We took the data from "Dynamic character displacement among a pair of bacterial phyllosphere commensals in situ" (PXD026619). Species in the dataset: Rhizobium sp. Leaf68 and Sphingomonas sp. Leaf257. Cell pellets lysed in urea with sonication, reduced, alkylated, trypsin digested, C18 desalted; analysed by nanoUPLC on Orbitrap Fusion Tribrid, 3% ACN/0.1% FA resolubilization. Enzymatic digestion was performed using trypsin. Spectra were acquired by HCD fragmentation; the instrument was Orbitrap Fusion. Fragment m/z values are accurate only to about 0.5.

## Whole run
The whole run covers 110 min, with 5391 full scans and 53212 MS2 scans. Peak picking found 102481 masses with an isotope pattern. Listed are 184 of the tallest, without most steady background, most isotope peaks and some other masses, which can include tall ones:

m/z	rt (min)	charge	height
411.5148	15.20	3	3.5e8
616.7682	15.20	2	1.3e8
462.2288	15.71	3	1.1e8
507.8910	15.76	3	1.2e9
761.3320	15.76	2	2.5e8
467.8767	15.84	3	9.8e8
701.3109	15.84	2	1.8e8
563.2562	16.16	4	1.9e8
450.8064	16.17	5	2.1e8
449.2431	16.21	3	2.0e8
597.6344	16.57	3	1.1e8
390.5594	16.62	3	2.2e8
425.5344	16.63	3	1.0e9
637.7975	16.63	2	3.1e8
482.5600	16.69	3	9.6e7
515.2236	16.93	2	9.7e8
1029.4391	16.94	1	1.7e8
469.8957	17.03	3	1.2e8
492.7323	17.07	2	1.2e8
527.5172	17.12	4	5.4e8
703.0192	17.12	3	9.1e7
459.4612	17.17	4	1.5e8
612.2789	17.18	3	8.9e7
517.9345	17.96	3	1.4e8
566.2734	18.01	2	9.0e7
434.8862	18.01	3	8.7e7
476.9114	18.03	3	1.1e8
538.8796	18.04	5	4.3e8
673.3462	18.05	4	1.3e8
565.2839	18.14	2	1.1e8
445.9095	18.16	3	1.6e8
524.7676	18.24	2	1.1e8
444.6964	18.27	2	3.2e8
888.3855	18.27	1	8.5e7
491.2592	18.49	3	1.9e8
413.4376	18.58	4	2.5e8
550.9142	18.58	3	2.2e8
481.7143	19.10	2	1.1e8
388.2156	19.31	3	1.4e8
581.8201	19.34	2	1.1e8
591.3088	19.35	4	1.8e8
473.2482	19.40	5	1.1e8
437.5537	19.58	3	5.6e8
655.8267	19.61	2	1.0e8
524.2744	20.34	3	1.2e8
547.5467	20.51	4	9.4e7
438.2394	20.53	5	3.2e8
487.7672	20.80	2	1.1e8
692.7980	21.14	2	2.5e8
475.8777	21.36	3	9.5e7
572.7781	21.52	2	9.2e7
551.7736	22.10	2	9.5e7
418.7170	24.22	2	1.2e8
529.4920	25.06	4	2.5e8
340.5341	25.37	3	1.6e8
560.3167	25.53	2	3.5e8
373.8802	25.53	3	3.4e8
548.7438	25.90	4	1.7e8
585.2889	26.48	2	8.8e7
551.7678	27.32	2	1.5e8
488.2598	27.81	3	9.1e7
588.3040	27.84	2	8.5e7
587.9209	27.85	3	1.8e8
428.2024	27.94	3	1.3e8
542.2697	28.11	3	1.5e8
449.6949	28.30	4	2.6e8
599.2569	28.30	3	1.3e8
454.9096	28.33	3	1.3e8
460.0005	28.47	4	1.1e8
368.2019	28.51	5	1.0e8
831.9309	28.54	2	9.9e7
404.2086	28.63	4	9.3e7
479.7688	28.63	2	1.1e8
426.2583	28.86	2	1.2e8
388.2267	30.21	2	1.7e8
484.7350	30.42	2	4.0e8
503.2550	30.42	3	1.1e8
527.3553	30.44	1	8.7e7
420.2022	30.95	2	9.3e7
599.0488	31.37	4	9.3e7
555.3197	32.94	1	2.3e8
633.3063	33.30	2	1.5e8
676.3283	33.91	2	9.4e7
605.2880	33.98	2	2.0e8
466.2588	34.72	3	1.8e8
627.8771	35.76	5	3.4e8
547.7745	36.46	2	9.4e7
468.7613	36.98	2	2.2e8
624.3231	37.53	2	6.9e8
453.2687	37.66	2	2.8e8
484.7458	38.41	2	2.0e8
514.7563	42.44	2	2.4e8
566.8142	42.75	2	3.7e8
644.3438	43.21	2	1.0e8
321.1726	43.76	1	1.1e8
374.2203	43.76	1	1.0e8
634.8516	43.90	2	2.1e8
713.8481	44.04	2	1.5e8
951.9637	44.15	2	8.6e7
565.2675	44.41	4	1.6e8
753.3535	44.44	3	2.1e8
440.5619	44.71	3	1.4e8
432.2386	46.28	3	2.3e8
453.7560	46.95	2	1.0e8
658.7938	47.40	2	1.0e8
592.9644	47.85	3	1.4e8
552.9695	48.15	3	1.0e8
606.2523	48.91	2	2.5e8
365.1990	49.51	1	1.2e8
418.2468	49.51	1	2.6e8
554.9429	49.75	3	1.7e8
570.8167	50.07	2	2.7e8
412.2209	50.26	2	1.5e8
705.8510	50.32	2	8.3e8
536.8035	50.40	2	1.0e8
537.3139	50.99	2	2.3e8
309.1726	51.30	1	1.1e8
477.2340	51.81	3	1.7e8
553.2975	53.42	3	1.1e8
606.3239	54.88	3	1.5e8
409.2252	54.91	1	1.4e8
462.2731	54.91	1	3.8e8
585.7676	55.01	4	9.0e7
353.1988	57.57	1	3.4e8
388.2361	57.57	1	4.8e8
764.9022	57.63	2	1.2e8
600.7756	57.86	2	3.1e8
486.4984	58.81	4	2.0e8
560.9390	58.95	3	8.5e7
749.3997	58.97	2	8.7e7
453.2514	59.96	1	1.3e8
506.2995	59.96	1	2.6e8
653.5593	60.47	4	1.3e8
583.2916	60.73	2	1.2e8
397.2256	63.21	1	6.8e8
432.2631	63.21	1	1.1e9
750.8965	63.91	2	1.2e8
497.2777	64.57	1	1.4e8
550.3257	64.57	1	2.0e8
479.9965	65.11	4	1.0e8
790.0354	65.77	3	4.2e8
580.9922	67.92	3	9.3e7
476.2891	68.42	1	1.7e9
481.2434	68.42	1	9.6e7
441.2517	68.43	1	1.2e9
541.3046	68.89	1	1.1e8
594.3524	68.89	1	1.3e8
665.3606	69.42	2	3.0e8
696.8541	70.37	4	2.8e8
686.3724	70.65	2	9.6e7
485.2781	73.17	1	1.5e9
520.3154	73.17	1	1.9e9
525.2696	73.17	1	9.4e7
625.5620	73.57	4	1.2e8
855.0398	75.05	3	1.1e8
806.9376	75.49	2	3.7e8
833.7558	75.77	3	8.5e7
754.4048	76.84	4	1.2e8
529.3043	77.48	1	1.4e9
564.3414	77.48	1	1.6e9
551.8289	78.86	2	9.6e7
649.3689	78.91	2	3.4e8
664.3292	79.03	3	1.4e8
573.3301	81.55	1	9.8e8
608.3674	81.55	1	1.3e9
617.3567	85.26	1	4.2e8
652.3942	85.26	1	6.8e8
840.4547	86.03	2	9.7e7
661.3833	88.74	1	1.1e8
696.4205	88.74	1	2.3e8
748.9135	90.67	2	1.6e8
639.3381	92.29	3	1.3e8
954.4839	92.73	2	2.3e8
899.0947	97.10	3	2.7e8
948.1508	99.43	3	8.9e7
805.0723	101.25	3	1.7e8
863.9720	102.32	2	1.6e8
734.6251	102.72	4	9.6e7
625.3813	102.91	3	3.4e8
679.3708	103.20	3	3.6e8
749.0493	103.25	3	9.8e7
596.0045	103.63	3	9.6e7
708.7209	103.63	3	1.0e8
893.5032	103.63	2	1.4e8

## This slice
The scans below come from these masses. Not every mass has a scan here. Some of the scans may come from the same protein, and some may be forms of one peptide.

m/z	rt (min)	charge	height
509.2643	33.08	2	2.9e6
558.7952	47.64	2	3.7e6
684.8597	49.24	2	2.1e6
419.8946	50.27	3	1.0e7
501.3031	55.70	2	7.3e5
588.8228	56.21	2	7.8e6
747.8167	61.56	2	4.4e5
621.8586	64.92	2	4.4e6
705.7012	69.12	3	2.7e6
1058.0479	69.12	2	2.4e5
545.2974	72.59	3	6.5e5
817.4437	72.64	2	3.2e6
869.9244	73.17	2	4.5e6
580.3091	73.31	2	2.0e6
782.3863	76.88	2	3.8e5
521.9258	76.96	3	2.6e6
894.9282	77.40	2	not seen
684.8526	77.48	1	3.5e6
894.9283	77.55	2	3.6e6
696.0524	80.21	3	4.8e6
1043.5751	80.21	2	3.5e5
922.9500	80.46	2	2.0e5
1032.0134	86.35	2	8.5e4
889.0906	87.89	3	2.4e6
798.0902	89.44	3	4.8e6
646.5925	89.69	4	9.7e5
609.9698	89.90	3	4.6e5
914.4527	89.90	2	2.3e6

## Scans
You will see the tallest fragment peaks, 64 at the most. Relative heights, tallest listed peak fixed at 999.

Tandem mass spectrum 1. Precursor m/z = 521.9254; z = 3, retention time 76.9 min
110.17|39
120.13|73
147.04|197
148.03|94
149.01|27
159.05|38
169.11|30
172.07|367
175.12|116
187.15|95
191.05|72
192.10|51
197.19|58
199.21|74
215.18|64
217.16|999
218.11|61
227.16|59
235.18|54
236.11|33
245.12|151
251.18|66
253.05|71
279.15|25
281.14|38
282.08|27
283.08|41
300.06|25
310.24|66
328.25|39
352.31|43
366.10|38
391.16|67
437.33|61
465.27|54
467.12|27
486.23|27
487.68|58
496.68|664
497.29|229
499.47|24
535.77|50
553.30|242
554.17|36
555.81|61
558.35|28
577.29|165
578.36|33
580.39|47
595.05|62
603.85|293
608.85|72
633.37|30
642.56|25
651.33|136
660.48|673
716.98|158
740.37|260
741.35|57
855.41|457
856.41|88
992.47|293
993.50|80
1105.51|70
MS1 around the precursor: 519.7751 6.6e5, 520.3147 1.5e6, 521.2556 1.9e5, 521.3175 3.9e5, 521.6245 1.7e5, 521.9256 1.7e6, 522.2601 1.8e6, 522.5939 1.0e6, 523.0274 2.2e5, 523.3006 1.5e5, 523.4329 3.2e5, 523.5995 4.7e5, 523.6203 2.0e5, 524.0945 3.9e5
Assignments: [(175.12, "y(1)"), (391.16, "y(3)"), (577.29, "y(4)"), (740.37, "y(5)"), (855.41, "y(6)"), (992.47, "y(7)"), (496.68, "y(7) 2+"), (1105.51, "y(8)"), (553.30, "y(8) 2+"), (603.85, "y(9) 2+"), (660.48, "y(10) 2+"), (716.98, "y(11) 2+"), (245.12, "b(2)"), (651.33, "y(10)-H2O 2+"), (227.16, "b(2)-H2O"), (217.16, "a(2)"), (110.17, "immonium H"), (159.05, "immonium W"), (741.35, "y(5) isotope"), (856.41, "y(6) isotope"), (993.50, "y(7) isotope")]
First choice: MILTLHDYWSER
Probability correct: 99%

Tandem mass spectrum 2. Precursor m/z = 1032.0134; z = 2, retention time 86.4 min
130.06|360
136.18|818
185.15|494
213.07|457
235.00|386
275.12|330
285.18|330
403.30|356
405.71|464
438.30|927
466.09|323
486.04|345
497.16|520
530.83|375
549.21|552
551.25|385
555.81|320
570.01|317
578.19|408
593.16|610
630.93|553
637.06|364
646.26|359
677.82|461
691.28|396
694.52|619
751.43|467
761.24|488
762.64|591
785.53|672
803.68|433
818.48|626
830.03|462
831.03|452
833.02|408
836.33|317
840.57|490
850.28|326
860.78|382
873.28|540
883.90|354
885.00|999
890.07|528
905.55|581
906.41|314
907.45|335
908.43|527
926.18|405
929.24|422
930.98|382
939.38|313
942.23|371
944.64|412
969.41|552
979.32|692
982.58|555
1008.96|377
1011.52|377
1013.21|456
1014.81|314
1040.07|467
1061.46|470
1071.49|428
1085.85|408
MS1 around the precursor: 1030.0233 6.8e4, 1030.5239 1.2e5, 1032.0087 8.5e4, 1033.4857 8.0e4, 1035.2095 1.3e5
Assignments: none
First choice: none found

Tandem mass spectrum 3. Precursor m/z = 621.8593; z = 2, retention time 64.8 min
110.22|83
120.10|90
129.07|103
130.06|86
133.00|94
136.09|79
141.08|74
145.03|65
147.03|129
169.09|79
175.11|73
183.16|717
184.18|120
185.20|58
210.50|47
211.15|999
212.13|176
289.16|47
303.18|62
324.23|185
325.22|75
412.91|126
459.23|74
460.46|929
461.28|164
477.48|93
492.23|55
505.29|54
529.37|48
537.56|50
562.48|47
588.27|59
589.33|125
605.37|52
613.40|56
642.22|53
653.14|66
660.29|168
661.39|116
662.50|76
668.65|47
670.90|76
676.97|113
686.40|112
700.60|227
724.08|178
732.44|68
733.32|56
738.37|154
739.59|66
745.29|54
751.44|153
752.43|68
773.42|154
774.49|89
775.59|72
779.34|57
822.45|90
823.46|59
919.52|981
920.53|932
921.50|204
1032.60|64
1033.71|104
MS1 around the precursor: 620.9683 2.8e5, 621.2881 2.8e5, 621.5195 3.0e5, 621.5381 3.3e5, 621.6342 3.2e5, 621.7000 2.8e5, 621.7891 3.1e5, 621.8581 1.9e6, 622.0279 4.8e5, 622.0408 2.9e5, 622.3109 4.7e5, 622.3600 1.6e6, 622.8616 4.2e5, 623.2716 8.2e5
Assignments: [(147.03, "y(1)"), (459.23, "y(4)"), (588.27, "y(5)"), (751.44, "y(6)"), (822.45, "y(7)"), (919.52, "y(8)"), (460.46, "y(8) 2+"), (1032.60, "y(9)"), (211.15, "b(2)"), (324.23, "b(3)"), (492.23, "b(5)"), (129.07, "y(1)-H2O"), (183.16, "a(2)"), (136.09, "immonium Y"), (752.43, "y(6) isotope"), (823.46, "y(7) isotope")]
First choice: LPIPAYEQAIK
Probability correct: 99%

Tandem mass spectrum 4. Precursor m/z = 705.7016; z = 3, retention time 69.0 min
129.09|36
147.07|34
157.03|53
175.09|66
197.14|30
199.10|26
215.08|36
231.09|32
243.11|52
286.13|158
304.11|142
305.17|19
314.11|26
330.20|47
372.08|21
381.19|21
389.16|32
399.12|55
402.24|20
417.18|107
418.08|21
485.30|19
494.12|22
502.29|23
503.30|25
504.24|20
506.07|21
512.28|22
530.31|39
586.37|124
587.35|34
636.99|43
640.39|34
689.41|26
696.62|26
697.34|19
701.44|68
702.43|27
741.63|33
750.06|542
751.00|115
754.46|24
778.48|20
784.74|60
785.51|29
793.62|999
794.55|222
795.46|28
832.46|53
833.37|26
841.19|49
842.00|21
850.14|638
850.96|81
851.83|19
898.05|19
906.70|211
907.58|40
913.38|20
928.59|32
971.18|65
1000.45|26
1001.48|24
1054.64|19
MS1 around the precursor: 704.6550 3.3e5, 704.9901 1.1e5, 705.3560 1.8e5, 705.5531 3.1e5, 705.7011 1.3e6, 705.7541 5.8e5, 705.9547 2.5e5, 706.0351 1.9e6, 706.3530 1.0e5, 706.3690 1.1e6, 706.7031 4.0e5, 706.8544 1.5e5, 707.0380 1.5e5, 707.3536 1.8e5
Assignments: [(402.24, "y(3)"), (586.37, "y(5)"), (832.46, "y(7)"), (636.99, "y(11) 2+"), (750.06, "y(13) 2+"), (793.62, "y(14) 2+"), (850.14, "y(15) 2+"), (906.70, "y(16) 2+"), (304.11, "b(3)"), (417.18, "b(4)"), (286.13, "b(3)-H2O"), (512.28, "b(5)-H2O"), (147.07, "a(2)"), (502.29, "a(5)"), (418.08, "b(4) isotope"), (587.35, "y(5) isotope"), (833.37, "y(7) isotope")]
First choice: SSELLSPERGQVMDAIQVR
Probability correct: 99%

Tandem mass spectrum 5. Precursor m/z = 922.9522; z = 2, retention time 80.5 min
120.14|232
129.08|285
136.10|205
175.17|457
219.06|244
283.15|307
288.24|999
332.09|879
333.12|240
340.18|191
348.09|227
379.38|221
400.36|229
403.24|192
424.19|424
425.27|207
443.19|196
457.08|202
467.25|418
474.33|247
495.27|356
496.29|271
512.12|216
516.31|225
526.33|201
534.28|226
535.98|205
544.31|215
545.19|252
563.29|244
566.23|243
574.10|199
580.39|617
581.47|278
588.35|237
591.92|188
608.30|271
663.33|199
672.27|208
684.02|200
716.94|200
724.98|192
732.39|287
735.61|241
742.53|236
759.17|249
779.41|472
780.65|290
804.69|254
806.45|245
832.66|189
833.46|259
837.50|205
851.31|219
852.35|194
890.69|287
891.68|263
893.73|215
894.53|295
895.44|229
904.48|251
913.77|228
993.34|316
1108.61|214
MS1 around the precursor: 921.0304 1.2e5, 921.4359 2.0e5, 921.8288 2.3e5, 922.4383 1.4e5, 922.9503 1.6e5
Assignments: [(175.17, "y(1)"), (288.24, "y(2)"), (403.24, "y(3)"), (566.23, "y(4)"), (779.41, "y(6)"), (894.53, "y(7)"), (993.34, "y(8)"), (1108.61, "y(9)"), (332.09, "b(3)"), (495.27, "b(4)"), (608.30, "b(5)"), (851.31, "b(7)"), (833.46, "b(7)-H2O"), (467.25, "a(4)"), (580.39, "a(5)"), (136.10, "immonium Y")]
First choice: LAM[Oxidation]YIQDVDNVYDLR as its M+1 isotope
Probability correct: 99%

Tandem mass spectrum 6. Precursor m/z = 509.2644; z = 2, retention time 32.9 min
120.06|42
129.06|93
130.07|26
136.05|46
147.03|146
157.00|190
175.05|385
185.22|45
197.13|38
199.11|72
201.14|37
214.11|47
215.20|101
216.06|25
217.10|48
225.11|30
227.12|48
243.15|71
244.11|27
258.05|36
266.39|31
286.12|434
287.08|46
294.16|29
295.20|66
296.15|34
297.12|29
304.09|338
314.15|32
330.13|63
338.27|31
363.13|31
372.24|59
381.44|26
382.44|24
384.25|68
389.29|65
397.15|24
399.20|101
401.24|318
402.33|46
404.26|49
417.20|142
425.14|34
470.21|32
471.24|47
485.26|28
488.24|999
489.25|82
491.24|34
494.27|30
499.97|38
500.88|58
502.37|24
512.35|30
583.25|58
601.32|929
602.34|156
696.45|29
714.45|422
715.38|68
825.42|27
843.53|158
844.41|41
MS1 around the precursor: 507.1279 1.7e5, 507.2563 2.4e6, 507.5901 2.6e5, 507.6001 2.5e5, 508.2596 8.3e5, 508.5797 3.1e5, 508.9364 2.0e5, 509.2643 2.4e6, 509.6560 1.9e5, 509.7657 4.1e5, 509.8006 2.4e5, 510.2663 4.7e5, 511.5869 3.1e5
Assignments: [(401.24, "y(3)"), (488.24, "y(4)"), (601.32, "y(5)"), (714.45, "y(6)"), (843.53, "y(7)"), (417.20, "b(4)"), (384.25, "y(3)-NH3"), (470.21, "y(4)-H2O"), (471.24, "y(4)-NH3"), (583.25, "y(5)-H2O"), (157.00, "b(2)-H2O"), (286.12, "b(3)-H2O"), (399.20, "b(4)-H2O"), (512.35, "b(5)-H2O"), (147.03, "a(2)"), (175.05, "b(2) or y(1)"), (304.09, "b(3) or y(2)"), (402.33, "y(3) isotope"), (489.25, "y(4) isotope"), (602.34, "y(5) isotope"), (715.38, "y(6) isotope"), (844.41, "y(7) isotope")]
First choice: SSELLSPER
Probability correct: 99%

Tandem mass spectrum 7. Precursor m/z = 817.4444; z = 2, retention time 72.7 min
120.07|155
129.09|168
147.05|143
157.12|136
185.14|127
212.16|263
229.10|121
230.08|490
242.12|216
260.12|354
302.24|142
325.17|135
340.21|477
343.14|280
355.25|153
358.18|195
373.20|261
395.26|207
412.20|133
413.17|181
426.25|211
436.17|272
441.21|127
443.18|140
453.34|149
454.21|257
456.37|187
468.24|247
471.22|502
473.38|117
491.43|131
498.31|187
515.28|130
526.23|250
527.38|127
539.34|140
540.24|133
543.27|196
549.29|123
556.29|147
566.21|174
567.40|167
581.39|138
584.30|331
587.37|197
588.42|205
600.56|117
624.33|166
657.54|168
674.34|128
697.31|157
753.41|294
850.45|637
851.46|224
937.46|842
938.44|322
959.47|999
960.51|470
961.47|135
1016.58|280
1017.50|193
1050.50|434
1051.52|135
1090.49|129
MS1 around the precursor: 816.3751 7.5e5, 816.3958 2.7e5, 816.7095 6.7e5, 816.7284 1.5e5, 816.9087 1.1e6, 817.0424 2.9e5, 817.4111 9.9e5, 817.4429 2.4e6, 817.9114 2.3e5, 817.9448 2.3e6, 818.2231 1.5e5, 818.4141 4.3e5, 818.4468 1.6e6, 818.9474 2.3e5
Assignments: [(147.05, "y(1)"), (260.12, "y(2)"), (624.33, "y(5)"), (850.45, "y(7)"), (937.46, "y(8)"), (1050.50, "y(9)"), (230.08, "b(3)"), (358.18, "b(4)"), (471.22, "b(5)"), (584.30, "b(6)"), (697.31, "b(7)"), (242.12, "y(2)-H2O"), (212.16, "b(3)-H2O"), (340.21, "b(4)-H2O"), (454.21, "b(5)-NH3"), (566.21, "b(6)-H2O"), (443.18, "a(5)"), (556.29, "a(6)"), (129.09, "b(2) or y(1)-H2O"), (753.41, "y(6) or y(13) 2+"), (851.46, "y(7) isotope"), (938.44, "y(8) isotope"), (1051.52, "y(9) isotope")]
First choice: GATQIILSPENSYLK
Probability correct: 99%

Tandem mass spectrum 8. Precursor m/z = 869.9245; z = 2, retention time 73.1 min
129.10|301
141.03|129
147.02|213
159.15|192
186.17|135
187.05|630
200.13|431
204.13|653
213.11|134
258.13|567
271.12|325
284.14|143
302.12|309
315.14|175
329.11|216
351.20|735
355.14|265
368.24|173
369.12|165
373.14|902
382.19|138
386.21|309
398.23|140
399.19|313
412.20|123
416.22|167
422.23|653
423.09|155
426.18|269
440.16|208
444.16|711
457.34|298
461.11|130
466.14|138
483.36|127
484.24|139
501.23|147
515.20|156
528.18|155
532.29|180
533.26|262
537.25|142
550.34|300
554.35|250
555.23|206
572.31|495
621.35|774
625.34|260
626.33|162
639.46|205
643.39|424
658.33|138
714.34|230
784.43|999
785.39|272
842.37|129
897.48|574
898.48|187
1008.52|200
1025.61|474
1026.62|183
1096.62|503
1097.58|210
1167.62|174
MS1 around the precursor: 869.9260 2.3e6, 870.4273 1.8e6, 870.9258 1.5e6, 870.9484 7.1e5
Assignments: [(147.02, "y(1)"), (204.13, "y(2)"), (351.20, "y(3)"), (422.23, "y(4)"), (550.34, "y(5)"), (621.35, "y(6)"), (784.43, "y(7)"), (897.48, "y(8)"), (1025.61, "y(9)"), (1096.62, "y(10)"), (1167.62, "y(11)"), (187.05, "b(2)"), (258.13, "b(3)"), (373.14, "b(4)"), (444.16, "b(5)"), (572.31, "b(6)"), (643.39, "b(7)"), (714.34, "b(8)"), (842.37, "b(9)"), (129.10, "y(1)-H2O"), (186.17, "y(2)-H2O"), (532.29, "y(5)-H2O"), (533.26, "y(5)-NH3"), (1008.52, "y(9)-NH3"), (355.14, "b(4)-H2O"), (426.18, "b(5)-H2O"), (625.34, "b(7)-H2O"), (159.15, "a(2)"), (416.22, "a(5)"), (423.09, "y(4) isotope"), (785.39, "y(7) isotope"), (898.48, "y(8) isotope"), (1026.62, "y(9) isotope"), (1097.58, "y(10) isotope")]
First choice: ADADAQAAQIYAQAFGK
Probability correct: 99%

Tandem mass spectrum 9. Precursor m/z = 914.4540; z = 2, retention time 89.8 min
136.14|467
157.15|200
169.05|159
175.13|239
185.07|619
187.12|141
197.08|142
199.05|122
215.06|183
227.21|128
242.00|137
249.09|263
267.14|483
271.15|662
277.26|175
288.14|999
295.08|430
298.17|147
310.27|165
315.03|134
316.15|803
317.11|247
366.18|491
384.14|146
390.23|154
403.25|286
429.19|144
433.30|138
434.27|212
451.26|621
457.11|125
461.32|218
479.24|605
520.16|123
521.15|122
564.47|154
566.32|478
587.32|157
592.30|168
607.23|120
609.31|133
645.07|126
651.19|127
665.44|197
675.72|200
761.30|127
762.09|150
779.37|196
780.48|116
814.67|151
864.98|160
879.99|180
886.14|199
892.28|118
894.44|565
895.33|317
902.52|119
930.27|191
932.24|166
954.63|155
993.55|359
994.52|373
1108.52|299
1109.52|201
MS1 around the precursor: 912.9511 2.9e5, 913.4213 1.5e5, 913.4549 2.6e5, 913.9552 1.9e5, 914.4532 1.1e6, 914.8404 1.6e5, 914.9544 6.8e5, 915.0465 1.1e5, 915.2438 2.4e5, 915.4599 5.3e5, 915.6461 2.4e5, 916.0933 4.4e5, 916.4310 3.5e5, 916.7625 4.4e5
Assignments: [(175.13, "y(1)"), (403.25, "y(3)"), (566.32, "y(4)"), (665.44, "y(5)"), (779.37, "y(6)"), (894.44, "y(7)"), (993.55, "y(8)"), (1108.52, "y(9)"), (185.07, "b(2)"), (316.15, "b(3)"), (479.24, "b(4)"), (592.30, "b(5)"), (271.15, "y(2)-NH3"), (298.17, "b(3)-H2O"), (461.32, "b(4)-H2O"), (451.26, "a(4)"), (157.15, "a(2) or y(1)-H2O"), (288.14, "a(3) or y(2)"), (136.14, "immonium Y"), (780.48, "y(6) isotope"), (895.33, "y(7) isotope"), (1109.52, "y(9) isotope")]
First choice: LAMYIQDVDNVYDLR
Probability correct: 99%

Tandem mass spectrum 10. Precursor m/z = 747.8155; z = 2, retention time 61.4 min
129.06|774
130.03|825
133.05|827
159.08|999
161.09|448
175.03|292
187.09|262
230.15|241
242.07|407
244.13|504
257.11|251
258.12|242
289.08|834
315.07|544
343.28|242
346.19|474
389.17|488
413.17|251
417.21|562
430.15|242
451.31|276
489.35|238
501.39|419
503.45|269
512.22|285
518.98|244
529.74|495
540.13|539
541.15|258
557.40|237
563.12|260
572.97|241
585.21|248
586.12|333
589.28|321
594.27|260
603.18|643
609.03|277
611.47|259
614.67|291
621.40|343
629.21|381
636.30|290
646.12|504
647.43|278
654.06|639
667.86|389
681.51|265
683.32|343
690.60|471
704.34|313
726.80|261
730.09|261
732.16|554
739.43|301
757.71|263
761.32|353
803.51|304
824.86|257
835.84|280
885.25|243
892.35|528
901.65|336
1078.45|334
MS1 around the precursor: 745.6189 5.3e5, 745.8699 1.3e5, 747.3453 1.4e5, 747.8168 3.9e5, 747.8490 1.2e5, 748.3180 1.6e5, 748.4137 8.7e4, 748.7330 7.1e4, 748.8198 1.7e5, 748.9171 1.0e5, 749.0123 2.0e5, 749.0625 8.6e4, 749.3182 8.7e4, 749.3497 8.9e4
Assignments: [(161.09, "y(2)"), (761.32, "y(7)"), (892.35, "y(8)"), (1078.45, "y(9)"), (129.06, "b(2)"), (289.08, "b(3)"), (346.19, "b(4)"), (417.21, "b(5)"), (603.18, "b(6)"), (489.35, "b(9) 2+"), (667.86, "b(12) 2+"), (585.21, "b(6)-H2O"), (389.17, "a(5)"), (159.08, "immonium W")]
First choice: GAC[Carbamidomethyl]GAWMDKNGWAA
Probability correct: 95%

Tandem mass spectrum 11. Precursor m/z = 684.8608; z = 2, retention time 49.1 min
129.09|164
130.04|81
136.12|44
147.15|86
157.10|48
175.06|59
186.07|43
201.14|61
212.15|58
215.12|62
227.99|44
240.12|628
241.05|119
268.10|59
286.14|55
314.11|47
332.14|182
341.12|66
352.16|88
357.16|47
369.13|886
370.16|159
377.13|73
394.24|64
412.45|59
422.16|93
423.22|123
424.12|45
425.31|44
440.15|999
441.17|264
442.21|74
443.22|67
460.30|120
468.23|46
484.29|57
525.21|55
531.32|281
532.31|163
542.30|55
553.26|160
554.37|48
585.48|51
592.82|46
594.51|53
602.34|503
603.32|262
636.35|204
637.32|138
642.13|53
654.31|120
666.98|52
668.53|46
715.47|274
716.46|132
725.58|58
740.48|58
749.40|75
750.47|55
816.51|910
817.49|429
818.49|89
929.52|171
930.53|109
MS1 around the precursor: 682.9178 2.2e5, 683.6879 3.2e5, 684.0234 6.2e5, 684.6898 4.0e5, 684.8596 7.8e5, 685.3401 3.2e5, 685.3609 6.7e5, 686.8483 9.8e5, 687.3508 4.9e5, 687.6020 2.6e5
Assignments: [(147.15, "y(1)"), (332.14, "y(3)"), (460.30, "y(4)"), (531.32, "y(5)"), (602.34, "y(6)"), (715.47, "y(7)"), (816.51, "y(8)"), (929.52, "y(9)"), (240.12, "b(2)"), (369.13, "b(3)"), (440.15, "b(4)"), (553.26, "b(5)"), (654.31, "b(6)"), (129.09, "y(1)-H2O"), (314.11, "y(3)-H2O"), (352.16, "b(3)-NH3"), (422.16, "b(4)-H2O"), (423.22, "b(4)-NH3"), (636.35, "b(6)-H2O"), (749.40, "b(7)-H2O"), (212.15, "a(2)"), (341.12, "a(3)"), (525.21, "a(5)"), (370.16, "b(3) isotope"), (424.12, "b(4)-NH3 isotope"), (441.17, "b(4) isotope"), (554.37, "b(5) isotope"), (603.32, "y(6) isotope"), (716.46, "y(7) isotope"), (817.49, "y(8) isotope"), (930.53, "y(9) isotope")]
First choice: [Gln->pyro-Glu]-QQEAITIAAQGQK
Probability correct: 99%

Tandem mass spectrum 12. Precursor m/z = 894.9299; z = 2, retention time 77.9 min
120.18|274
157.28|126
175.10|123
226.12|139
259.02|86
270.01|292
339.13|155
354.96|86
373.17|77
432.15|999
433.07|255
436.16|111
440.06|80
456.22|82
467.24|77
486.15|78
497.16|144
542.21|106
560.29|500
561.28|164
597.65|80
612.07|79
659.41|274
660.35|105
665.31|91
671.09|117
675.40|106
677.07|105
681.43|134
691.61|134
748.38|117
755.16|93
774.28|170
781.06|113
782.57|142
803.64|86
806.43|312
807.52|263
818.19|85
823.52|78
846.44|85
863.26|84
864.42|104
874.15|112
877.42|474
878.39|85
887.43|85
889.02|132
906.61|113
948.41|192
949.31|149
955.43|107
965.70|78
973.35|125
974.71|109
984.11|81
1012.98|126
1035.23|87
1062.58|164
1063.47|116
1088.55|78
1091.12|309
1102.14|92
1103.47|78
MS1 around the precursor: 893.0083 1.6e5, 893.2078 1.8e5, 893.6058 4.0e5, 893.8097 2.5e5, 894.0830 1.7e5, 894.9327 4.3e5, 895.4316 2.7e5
Assignments: [(175.10, "y(1)"), (432.15, "y(3)"), (560.29, "y(4)"), (659.41, "y(5)"), (806.43, "y(6)"), (877.42, "y(7)"), (948.41, "y(8)"), (1062.58, "y(9)"), (339.13, "b(4)"), (542.21, "y(4)-H2O"), (436.16, "b(5)-H2O"), (823.52, "b(8)-H2O"), (965.70, "b(10)-H2O"), (120.18, "immonium F"), (433.07, "y(3) isotope"), (561.28, "y(4) isotope"), (660.35, "y(5) isotope"), (878.39, "y(7) isotope"), (949.31, "y(8) isotope"), (1063.47, "y(9) isotope")]
First choice: ALGPDSWNAAFVQPC[Carbamidomethyl]R
Probability correct: 99%

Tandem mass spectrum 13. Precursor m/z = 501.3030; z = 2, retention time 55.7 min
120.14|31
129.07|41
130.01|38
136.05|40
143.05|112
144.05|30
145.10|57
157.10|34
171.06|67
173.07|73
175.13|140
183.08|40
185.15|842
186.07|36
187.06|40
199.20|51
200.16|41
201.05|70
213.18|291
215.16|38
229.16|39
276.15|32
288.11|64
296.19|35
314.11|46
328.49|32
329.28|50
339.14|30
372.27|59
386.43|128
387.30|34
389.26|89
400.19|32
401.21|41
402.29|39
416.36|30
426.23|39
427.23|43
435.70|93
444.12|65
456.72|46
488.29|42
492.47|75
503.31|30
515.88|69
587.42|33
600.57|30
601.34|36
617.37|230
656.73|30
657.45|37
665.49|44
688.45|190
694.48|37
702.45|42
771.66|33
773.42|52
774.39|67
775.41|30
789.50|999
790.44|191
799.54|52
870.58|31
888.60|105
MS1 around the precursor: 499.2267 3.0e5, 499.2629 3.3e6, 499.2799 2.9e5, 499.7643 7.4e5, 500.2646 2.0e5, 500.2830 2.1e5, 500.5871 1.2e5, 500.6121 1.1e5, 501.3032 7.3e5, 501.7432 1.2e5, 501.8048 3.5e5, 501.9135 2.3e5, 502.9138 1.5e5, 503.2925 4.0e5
Assignments: [(175.13, "y(1)"), (276.15, "y(2)"), (389.26, "y(3)"), (617.37, "y(5)"), (688.45, "y(6)"), (789.50, "y(7)"), (888.60, "y(8)"), (213.18, "b(2)"), (157.10, "y(1)-H2O"), (372.27, "y(3)-NH3"), (386.43, "y(7)-H2O 2+"), (870.58, "y(8)-H2O"), (435.70, "y(8)-H2O 2+"), (296.19, "b(3)-H2O"), (185.15, "a(2)"), (799.54, "a(8)"), (790.44, "y(7) isotope")]
First choice: IVTADILTR
Probability correct: 99%

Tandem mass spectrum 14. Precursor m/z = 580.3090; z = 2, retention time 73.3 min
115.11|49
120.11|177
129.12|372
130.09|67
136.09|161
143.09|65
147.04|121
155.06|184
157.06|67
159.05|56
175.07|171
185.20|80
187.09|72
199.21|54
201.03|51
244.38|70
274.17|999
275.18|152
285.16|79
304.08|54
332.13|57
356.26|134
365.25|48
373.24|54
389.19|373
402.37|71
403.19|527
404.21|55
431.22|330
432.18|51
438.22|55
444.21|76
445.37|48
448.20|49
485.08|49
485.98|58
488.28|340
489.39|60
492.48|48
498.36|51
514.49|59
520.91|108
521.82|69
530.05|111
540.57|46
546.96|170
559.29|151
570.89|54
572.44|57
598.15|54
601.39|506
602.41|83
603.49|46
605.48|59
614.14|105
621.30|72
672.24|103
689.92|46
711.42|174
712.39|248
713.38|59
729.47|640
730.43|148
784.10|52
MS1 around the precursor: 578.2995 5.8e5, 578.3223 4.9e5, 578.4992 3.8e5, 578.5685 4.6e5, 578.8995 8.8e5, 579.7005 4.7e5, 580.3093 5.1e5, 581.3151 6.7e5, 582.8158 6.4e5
Assignments: [(175.07, "y(1)"), (274.17, "y(2)"), (389.19, "y(3)"), (488.28, "y(4)"), (601.39, "y(5)"), (729.47, "y(6)"), (365.25, "y(6) 2+"), (332.13, "b(3)"), (431.22, "b(4)"), (559.29, "b(5)"), (672.24, "b(6)"), (711.42, "y(6)-H2O"), (712.39, "y(6)-NH3"), (356.26, "y(6)-H2O 2+"), (304.08, "a(3)"), (403.19, "a(4)"), (136.09, "immonium Y"), (432.18, "b(4) isotope"), (489.39, "y(4) isotope"), (602.41, "y(5) isotope"), (713.38, "y(6)-NH3 isotope"), (730.43, "y(6) isotope")]
First choice: [Gln->pyro-Glu]-QYGVQIVDVR
Probability correct: 99%

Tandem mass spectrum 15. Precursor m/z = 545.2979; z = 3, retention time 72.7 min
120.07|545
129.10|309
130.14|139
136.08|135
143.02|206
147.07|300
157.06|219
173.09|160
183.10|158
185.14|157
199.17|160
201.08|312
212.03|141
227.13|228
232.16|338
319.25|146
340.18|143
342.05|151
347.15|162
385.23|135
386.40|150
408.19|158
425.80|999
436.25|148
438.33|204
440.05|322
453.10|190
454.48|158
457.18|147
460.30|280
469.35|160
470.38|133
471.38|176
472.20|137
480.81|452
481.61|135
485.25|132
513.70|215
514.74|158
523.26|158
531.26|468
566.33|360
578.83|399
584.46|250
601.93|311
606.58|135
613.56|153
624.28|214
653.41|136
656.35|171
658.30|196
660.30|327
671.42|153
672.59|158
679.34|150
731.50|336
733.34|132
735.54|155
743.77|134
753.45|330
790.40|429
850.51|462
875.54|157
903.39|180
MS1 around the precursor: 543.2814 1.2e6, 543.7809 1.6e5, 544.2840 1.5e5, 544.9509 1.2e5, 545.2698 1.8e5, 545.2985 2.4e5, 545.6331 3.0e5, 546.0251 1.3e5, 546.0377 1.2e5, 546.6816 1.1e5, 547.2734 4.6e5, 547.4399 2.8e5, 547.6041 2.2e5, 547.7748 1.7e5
The same neutral mass as scan 7, at another charge and at about the same time. Recurring here: that scan's b(5), b(6), y(1), y(5) and y(7).
Assignments: [(147.07, "y(1)"), (624.28, "y(5)"), (753.45, "y(6)"), (850.51, "y(7)"), (425.80, "y(7) 2+"), (469.35, "y(8) 2+"), (129.10, "b(2)"), (471.38, "b(5)"), (584.46, "b(6)"), (606.58, "b(12) 2+"), (566.33, "b(6)-H2O"), (340.18, "b(4)-H2O or b(7)-H2O 2+"), (735.54, "b(14)-H2O 2+ or y(6)-H2O"), (136.08, "immonium Y")]
First choice: GATQIILSPENSYLK
Probability correct: 99%

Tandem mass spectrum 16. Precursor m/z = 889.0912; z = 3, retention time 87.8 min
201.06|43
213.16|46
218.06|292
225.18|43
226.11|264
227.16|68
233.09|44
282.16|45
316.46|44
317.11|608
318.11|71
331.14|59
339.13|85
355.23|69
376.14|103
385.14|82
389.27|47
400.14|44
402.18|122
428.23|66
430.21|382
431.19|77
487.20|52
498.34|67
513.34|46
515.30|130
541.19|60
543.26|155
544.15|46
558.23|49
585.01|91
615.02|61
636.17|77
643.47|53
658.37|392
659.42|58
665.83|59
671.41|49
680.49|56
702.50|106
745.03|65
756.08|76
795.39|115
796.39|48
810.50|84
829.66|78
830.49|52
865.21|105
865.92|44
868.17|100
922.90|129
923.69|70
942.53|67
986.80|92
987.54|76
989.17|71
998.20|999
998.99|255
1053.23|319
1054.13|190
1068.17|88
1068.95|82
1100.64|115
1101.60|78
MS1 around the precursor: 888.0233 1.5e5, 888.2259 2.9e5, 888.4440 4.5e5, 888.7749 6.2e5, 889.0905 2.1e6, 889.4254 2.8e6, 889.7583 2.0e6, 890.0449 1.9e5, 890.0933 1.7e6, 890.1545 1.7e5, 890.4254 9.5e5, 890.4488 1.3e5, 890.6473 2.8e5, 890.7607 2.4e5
Assignments: [(389.27, "y(3)"), (658.37, "y(6)"), (795.39, "y(7)"), (942.53, "y(8)"), (1100.64, "y(10)"), (615.02, "y(12) 2+"), (680.49, "y(13) 2+"), (745.03, "y(14) 2+"), (810.50, "y(15) 2+"), (868.17, "y(16) 2+"), (998.20, "y(18) 2+"), (218.06, "b(2)"), (317.11, "b(3)"), (430.21, "b(4)"), (543.26, "b(5)"), (1053.23, "b(19) 2+"), (402.18, "a(4)"), (515.30, "a(5)"), (431.19, "b(4) isotope"), (544.15, "b(5) isotope"), (659.42, "y(6) isotope"), (796.39, "y(7) isotope"), (1101.60, "y(10) isotope")]
First choice: GC[Carbamidomethyl]VILQPYDMEMGAGTFHPATTLR
Probability correct: 99%

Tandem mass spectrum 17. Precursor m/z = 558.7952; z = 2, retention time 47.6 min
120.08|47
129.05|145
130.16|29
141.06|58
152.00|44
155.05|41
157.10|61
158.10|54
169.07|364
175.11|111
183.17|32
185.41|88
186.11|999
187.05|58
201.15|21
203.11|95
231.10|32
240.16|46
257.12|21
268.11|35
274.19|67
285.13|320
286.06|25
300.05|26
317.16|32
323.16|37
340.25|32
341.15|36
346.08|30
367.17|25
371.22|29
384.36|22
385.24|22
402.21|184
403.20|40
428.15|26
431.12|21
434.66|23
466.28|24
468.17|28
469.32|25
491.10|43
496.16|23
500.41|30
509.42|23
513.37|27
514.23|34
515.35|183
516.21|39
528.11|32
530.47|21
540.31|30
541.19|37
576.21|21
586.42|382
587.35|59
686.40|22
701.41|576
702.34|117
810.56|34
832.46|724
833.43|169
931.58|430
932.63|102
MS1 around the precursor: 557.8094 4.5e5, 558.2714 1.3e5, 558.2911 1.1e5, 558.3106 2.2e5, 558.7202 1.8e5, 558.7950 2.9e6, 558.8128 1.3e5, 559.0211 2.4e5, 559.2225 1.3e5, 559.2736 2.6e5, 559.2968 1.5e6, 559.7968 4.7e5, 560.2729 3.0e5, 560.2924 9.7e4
Compared with scan 4, the neutral mass is about 998.51 Da lighter. The peaks in common include scan 4's y(3), y(5) and y(7).
Assignments: [(175.11, "y(1)"), (274.19, "y(2)"), (402.21, "y(3)"), (515.35, "y(4)"), (586.42, "y(5)"), (701.41, "y(6)"), (832.46, "y(7)"), (931.58, "y(8)"), (466.28, "y(8) 2+"), (186.11, "b(2)"), (285.13, "b(3)"), (157.10, "y(1)-H2O"), (169.07, "b(2)-NH3"), (268.11, "b(3)-NH3"), (514.23, "b(5)-NH3"), (403.20, "y(3) isotope"), (516.21, "y(4) isotope"), (587.35, "y(5) isotope"), (702.34, "y(6) isotope"), (833.43, "y(7) isotope"), (932.63, "y(8) isotope")]
First choice: GQVMDAIQVR
Probability correct: 99%

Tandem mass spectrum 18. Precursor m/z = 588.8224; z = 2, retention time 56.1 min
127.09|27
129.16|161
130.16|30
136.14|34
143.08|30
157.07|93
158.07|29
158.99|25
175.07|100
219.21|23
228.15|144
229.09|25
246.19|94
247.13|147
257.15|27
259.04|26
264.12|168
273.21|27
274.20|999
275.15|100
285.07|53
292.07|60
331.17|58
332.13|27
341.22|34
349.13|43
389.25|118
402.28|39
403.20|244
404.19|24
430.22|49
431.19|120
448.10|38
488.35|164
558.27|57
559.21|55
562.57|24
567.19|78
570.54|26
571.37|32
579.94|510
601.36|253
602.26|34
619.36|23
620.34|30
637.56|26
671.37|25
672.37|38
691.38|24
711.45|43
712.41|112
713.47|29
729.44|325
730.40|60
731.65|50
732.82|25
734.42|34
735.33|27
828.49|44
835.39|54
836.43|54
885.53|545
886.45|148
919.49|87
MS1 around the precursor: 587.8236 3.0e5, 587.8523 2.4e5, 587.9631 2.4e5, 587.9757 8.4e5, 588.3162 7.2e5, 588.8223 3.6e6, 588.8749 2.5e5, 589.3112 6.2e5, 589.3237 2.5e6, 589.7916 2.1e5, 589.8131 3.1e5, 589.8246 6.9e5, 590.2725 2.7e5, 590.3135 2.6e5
Relative to scan 14, this peptide measures about 17.03 Da heavier. The peaks in common include that scan's y(1), y(2), y(3), y(4), y(5) and y(6). Moved by the same mass: scan 14's b(3) to 349.13.
Assignments: [(175.07, "y(1)"), (274.20, "y(2)"), (389.25, "y(3)"), (488.35, "y(4)"), (601.36, "y(5)"), (729.44, "y(6)"), (828.49, "y(7)"), (885.53, "y(8)"), (292.07, "b(2)"), (349.13, "b(3)"), (157.07, "y(1)-H2O"), (257.15, "y(2)-NH3"), (711.45, "y(6)-H2O"), (712.41, "y(6)-NH3"), (331.17, "b(3)-H2O"), (430.22, "b(4)-H2O"), (431.19, "b(4)-NH3"), (558.27, "b(5)-H2O"), (671.37, "b(6)-H2O"), (672.37, "b(6)-NH3"), (264.12, "a(2)"), (579.94, "prec-H2O 2+"), (136.14, "immonium Y"), (602.26, "y(5) isotope"), (713.47, "y(6)-NH3 isotope"), (730.40, "y(6) isotope")]
First choice: QYGVQIVDVR
Probability correct: 99%

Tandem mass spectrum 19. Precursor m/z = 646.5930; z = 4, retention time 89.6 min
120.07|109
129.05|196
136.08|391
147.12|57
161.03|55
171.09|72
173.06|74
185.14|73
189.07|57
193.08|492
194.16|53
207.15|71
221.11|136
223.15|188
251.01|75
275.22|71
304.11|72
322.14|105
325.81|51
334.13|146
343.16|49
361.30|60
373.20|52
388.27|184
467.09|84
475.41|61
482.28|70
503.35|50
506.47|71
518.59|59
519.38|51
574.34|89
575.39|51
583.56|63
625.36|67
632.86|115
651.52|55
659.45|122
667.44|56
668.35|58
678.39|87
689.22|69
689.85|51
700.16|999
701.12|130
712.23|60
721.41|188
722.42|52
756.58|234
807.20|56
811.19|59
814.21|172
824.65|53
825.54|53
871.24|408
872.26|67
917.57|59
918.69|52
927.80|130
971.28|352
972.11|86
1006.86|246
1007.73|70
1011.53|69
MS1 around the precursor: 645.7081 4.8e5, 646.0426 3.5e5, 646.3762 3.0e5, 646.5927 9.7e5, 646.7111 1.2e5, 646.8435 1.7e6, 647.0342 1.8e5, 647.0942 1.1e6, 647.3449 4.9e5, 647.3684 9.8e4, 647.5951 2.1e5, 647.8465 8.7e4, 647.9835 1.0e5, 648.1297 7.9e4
Assignments: [(147.12, "y(1)"), (275.22, "y(2)"), (388.27, "y(3)"), (503.35, "y(4)"), (574.34, "y(5)"), (721.41, "y(6)"), (361.30, "y(6) 2+"), (917.57, "y(8)"), (651.52, "y(11) 2+"), (700.16, "y(12) 2+"), (467.09, "y(12) 3+"), (756.58, "y(13) 2+"), (814.21, "y(14) 2+"), (871.24, "y(15) 2+"), (927.80, "y(16) 2+"), (971.28, "y(17) 2+"), (1006.86, "y(18) 2+"), (221.11, "b(2)"), (322.14, "b(3)"), (129.05, "y(1)-H2O"), (304.11, "b(3)-H2O"), (712.23, "b(7)-H2O"), (632.86, "b(12)-H2O 2+"), (193.08, "a(2)"), (120.07, "immonium F"), (136.08, "immonium Y"), (722.42, "y(6) isotope")]
First choice: GYTSYASLNDLPIRDPVFADLKK
Probability correct: 99%

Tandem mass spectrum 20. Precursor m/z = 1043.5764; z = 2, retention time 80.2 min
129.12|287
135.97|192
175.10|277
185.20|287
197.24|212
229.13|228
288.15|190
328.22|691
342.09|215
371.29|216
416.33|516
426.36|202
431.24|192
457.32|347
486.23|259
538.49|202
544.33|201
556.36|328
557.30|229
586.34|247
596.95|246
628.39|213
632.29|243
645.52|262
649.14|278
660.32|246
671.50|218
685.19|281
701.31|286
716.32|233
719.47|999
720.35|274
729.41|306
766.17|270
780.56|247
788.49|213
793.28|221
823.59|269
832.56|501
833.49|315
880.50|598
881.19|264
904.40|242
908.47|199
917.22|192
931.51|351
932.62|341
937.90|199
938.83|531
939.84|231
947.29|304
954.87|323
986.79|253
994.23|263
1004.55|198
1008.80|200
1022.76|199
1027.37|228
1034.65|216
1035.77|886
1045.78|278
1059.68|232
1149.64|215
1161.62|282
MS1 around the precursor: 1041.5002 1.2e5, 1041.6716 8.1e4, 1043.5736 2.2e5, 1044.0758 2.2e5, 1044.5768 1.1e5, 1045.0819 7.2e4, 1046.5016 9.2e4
Assignments: [(175.10, "y(1)"), (288.15, "y(2)"), (416.33, "y(3)"), (632.29, "y(5)"), (719.47, "y(6)"), (832.56, "y(7)"), (931.51, "y(8)"), (1059.68, "y(9)"), (766.17, "y(13) 2+"), (823.59, "y(14) 2+"), (994.23, "y(17) 2+"), (328.22, "b(3)"), (556.36, "b(5)"), (780.56, "b(7)-H2O"), (908.47, "b(8)-H2O"), (185.20, "a(2)"), (1034.65, "prec-H2O 2+"), (720.35, "y(6) isotope"), (833.49, "y(7) isotope")]
First choice: VLDLDLEKTQVLSTDQLR
Probability correct: 99%

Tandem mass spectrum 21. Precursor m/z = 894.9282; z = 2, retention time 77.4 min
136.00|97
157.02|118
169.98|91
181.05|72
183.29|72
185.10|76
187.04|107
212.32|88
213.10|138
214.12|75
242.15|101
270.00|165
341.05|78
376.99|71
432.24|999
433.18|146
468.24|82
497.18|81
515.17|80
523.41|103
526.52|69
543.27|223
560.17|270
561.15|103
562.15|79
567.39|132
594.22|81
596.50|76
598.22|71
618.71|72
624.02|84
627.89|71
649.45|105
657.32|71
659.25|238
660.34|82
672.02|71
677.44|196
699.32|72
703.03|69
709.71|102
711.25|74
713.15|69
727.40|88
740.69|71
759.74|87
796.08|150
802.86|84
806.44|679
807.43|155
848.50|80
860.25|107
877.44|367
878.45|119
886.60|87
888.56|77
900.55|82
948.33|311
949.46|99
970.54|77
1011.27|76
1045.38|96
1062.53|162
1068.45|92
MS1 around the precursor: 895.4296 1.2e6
Same precursor as scan 12 and at about the same time. The peaks in common include that scan's y(3), y(4), y(5), y(6), y(7), y(8) and y(9).
Assignments: [(432.24, "y(3)"), (560.17, "y(4)"), (659.25, "y(5)"), (806.44, "y(6)"), (877.44, "y(7)"), (948.33, "y(8)"), (1062.53, "y(9)"), (802.86, "y(14) 2+"), (185.10, "b(2)"), (242.15, "b(3)"), (727.40, "b(7)"), (543.27, "y(4)-NH3"), (699.32, "a(7)"), (157.02, "y(1)-H2O or a(2)"), (433.18, "y(3) isotope"), (561.15, "y(4) isotope"), (660.34, "y(5) isotope"), (807.43, "y(6) isotope"), (878.45, "y(7) isotope"), (949.46, "y(8) isotope")]
First choice: ALGPDSWNAAFVQPC[Carbamidomethyl]R
Probability correct: 99%

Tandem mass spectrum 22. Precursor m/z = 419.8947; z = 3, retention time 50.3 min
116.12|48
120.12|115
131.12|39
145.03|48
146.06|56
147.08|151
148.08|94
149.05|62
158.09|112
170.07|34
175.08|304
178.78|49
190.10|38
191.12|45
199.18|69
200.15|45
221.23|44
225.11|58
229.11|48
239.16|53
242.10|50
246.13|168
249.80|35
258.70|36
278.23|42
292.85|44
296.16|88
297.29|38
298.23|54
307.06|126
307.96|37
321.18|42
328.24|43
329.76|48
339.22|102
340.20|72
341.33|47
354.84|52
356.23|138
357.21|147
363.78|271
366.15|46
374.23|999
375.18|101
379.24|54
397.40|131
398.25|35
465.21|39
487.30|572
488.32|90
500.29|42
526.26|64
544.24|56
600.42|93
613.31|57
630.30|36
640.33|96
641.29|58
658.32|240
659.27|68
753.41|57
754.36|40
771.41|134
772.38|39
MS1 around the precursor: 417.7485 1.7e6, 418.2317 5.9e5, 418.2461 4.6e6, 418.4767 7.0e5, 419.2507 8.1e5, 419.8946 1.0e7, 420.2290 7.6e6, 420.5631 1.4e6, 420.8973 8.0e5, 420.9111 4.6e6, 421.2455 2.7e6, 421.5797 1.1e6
Assignments: [(175.08, "y(1)"), (246.13, "y(2)"), (374.23, "y(3)"), (487.30, "y(4)"), (600.42, "y(5)"), (296.16, "b(3)"), (544.24, "b(5)"), (658.32, "b(6)"), (329.76, "b(6) 2+"), (771.41, "b(7)"), (158.09, "y(1)-NH3"), (229.11, "y(2)-NH3"), (356.23, "y(3)-H2O"), (357.21, "y(3)-NH3"), (379.24, "b(4)-H2O"), (526.26, "b(5)-H2O"), (640.33, "b(6)-H2O"), (753.41, "b(7)-H2O"), (131.12, "a(2)"), (120.12, "immonium F"), (375.18, "y(3) isotope"), (488.32, "y(4) isotope"), (659.27, "b(6) isotope"), (772.38, "b(7) isotope")]
First choice: ASHTFNLLQAR
Probability correct: 99%

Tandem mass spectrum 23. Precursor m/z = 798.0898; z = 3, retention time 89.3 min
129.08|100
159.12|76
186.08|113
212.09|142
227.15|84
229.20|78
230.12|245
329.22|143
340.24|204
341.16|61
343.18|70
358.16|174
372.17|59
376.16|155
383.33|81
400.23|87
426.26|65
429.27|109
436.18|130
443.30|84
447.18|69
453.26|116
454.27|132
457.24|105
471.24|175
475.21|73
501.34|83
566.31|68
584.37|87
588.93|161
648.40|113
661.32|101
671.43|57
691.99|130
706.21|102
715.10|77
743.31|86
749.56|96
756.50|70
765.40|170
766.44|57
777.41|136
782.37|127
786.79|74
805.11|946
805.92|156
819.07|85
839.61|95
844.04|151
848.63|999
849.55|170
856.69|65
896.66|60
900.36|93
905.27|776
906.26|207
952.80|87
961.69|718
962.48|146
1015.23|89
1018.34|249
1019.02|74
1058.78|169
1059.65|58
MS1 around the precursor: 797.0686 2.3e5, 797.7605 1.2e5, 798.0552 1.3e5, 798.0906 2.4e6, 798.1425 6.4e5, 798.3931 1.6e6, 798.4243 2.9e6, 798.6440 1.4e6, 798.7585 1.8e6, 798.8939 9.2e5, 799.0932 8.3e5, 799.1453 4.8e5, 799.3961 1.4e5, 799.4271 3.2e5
Against scan 7, this peptide measures about 758.37 Da heavier. The peaks in common include that scan's b(3), b(4), b(5) and b(6).
Assignments: [(329.22, "y(3)"), (400.23, "y(4)"), (501.34, "y(5)"), (648.40, "y(6)"), (777.41, "y(7)"), (691.99, "y(12) 2+"), (805.11, "y(14) 2+"), (848.63, "y(15) 2+"), (905.27, "y(16) 2+"), (961.69, "y(17) 2+"), (1018.34, "y(18) 2+"), (129.08, "b(2)"), (230.12, "b(3)"), (358.16, "b(4)"), (471.24, "b(5)"), (584.37, "b(6)"), (212.09, "b(3)-H2O"), (454.27, "b(5)-NH3"), (566.31, "b(6)-H2O"), (453.26, "b(5)-H2O or y(8) 2+")]
First choice: GATQIILSPENSYLKEFTAPGR
Probability correct: 99%

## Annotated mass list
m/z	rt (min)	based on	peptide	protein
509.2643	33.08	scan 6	SSELLSPER	Protein HflC (A0A7Y7QXI4)
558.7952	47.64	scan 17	GQVMDAIQVR	Protein HflC (A0A7Y7QXI4)
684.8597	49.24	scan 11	[Gln->pyro-Glu]-QQEAITIAAQGQK	Protein HflC (A0A7Y7QXI4)
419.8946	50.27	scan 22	ASHTFNLLQAR	glyQ
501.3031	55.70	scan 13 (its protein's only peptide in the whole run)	IVTADILTR	Transporter (A0ABU5LQV7) (rests on one peptide)
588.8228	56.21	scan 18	QYGVQIVDVR	Protein HflC (A0A7Y7QXI4)
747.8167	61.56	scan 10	GAC[Carbamidomethyl]GAWMDKNGWAA	glyQ
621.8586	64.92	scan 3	LPIPAYEQAIK	glyQ
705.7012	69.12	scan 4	SSELLSPERGQVMDAIQVR	Protein HflC (A0A7Y7QXI4)
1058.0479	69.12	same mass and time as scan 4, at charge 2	SSELLSPERGQVMDAIQVR	Protein HflC (A0A7Y7QXI4)
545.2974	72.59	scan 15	GATQIILSPENSYLK	Protein HflC (A0A7Y7QXI4)
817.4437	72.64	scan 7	GATQIILSPENSYLK	Protein HflC (A0A7Y7QXI4)
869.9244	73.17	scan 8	ADADAQAAQIYAQAFGK	Protein HflC (A0A7Y7QXI4)
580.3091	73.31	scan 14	[Gln->pyro-Glu]-QYGVQIVDVR	Protein HflC (A0A7Y7QXI4)
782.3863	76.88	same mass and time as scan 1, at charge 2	MILTLHDYWSER	glyQ
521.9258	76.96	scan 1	MILTLHDYWSER	glyQ
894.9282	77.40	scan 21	ALGPDSWNAAFVQPC[Carbamidomethyl]R	glyQ
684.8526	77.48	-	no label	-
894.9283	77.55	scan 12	ALGPDSWNAAFVQPC[Carbamidomethyl]R	glyQ
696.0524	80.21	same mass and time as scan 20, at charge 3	VLDLDLEKTQVLSTDQLR	Protein HflC (A0A7Y7QXI4)
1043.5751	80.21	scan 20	VLDLDLEKTQVLSTDQLR	Protein HflC (A0A7Y7QXI4)
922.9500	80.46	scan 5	LAM[Oxidation]YIQDVDNVYDLR as its M+1 isotope	glyQ
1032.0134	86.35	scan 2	no label	-
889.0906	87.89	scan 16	GC[Carbamidomethyl]VILQPYDMEMGAGTFHPATTLR	glyQ
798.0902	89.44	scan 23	GATQIILSPENSYLKEFTAPGR	Protein HflC (A0A7Y7QXI4)
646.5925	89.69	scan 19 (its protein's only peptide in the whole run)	GYTSYASLNDLPIRDPVFADLKK	TIGR02466 family protein (A0ABU5LUA4) (rests on one peptide)
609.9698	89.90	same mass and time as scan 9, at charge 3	LAMYIQDVDNVYDLR	glyQ
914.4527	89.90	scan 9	LAMYIQDVDNVYDLR	glyQ

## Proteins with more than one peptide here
- Scans 1, 3, 5, 9, 10, 12, 16, 21 and 22: 7 peptides of Glycine--tRNA ligase alpha subunit (glyQ, A0A147ISJ2, Sphingomonas sanguinis). These scans cover residues 1-52, 159-173, 224-245 and 266-279 of its 279 residues.
- Scans 4, 6, 7, 8, 11, 14, 15, 17, 18, 20 and 23: 9 peptides of Protein HflC (HKX05_10370, A0A7Y7QXI4, Sphingomonas sanguinis). These scans cover residues 81-98, 146-164, 171-180, 204-216, 223-239 and 267-288 of its 288 residues.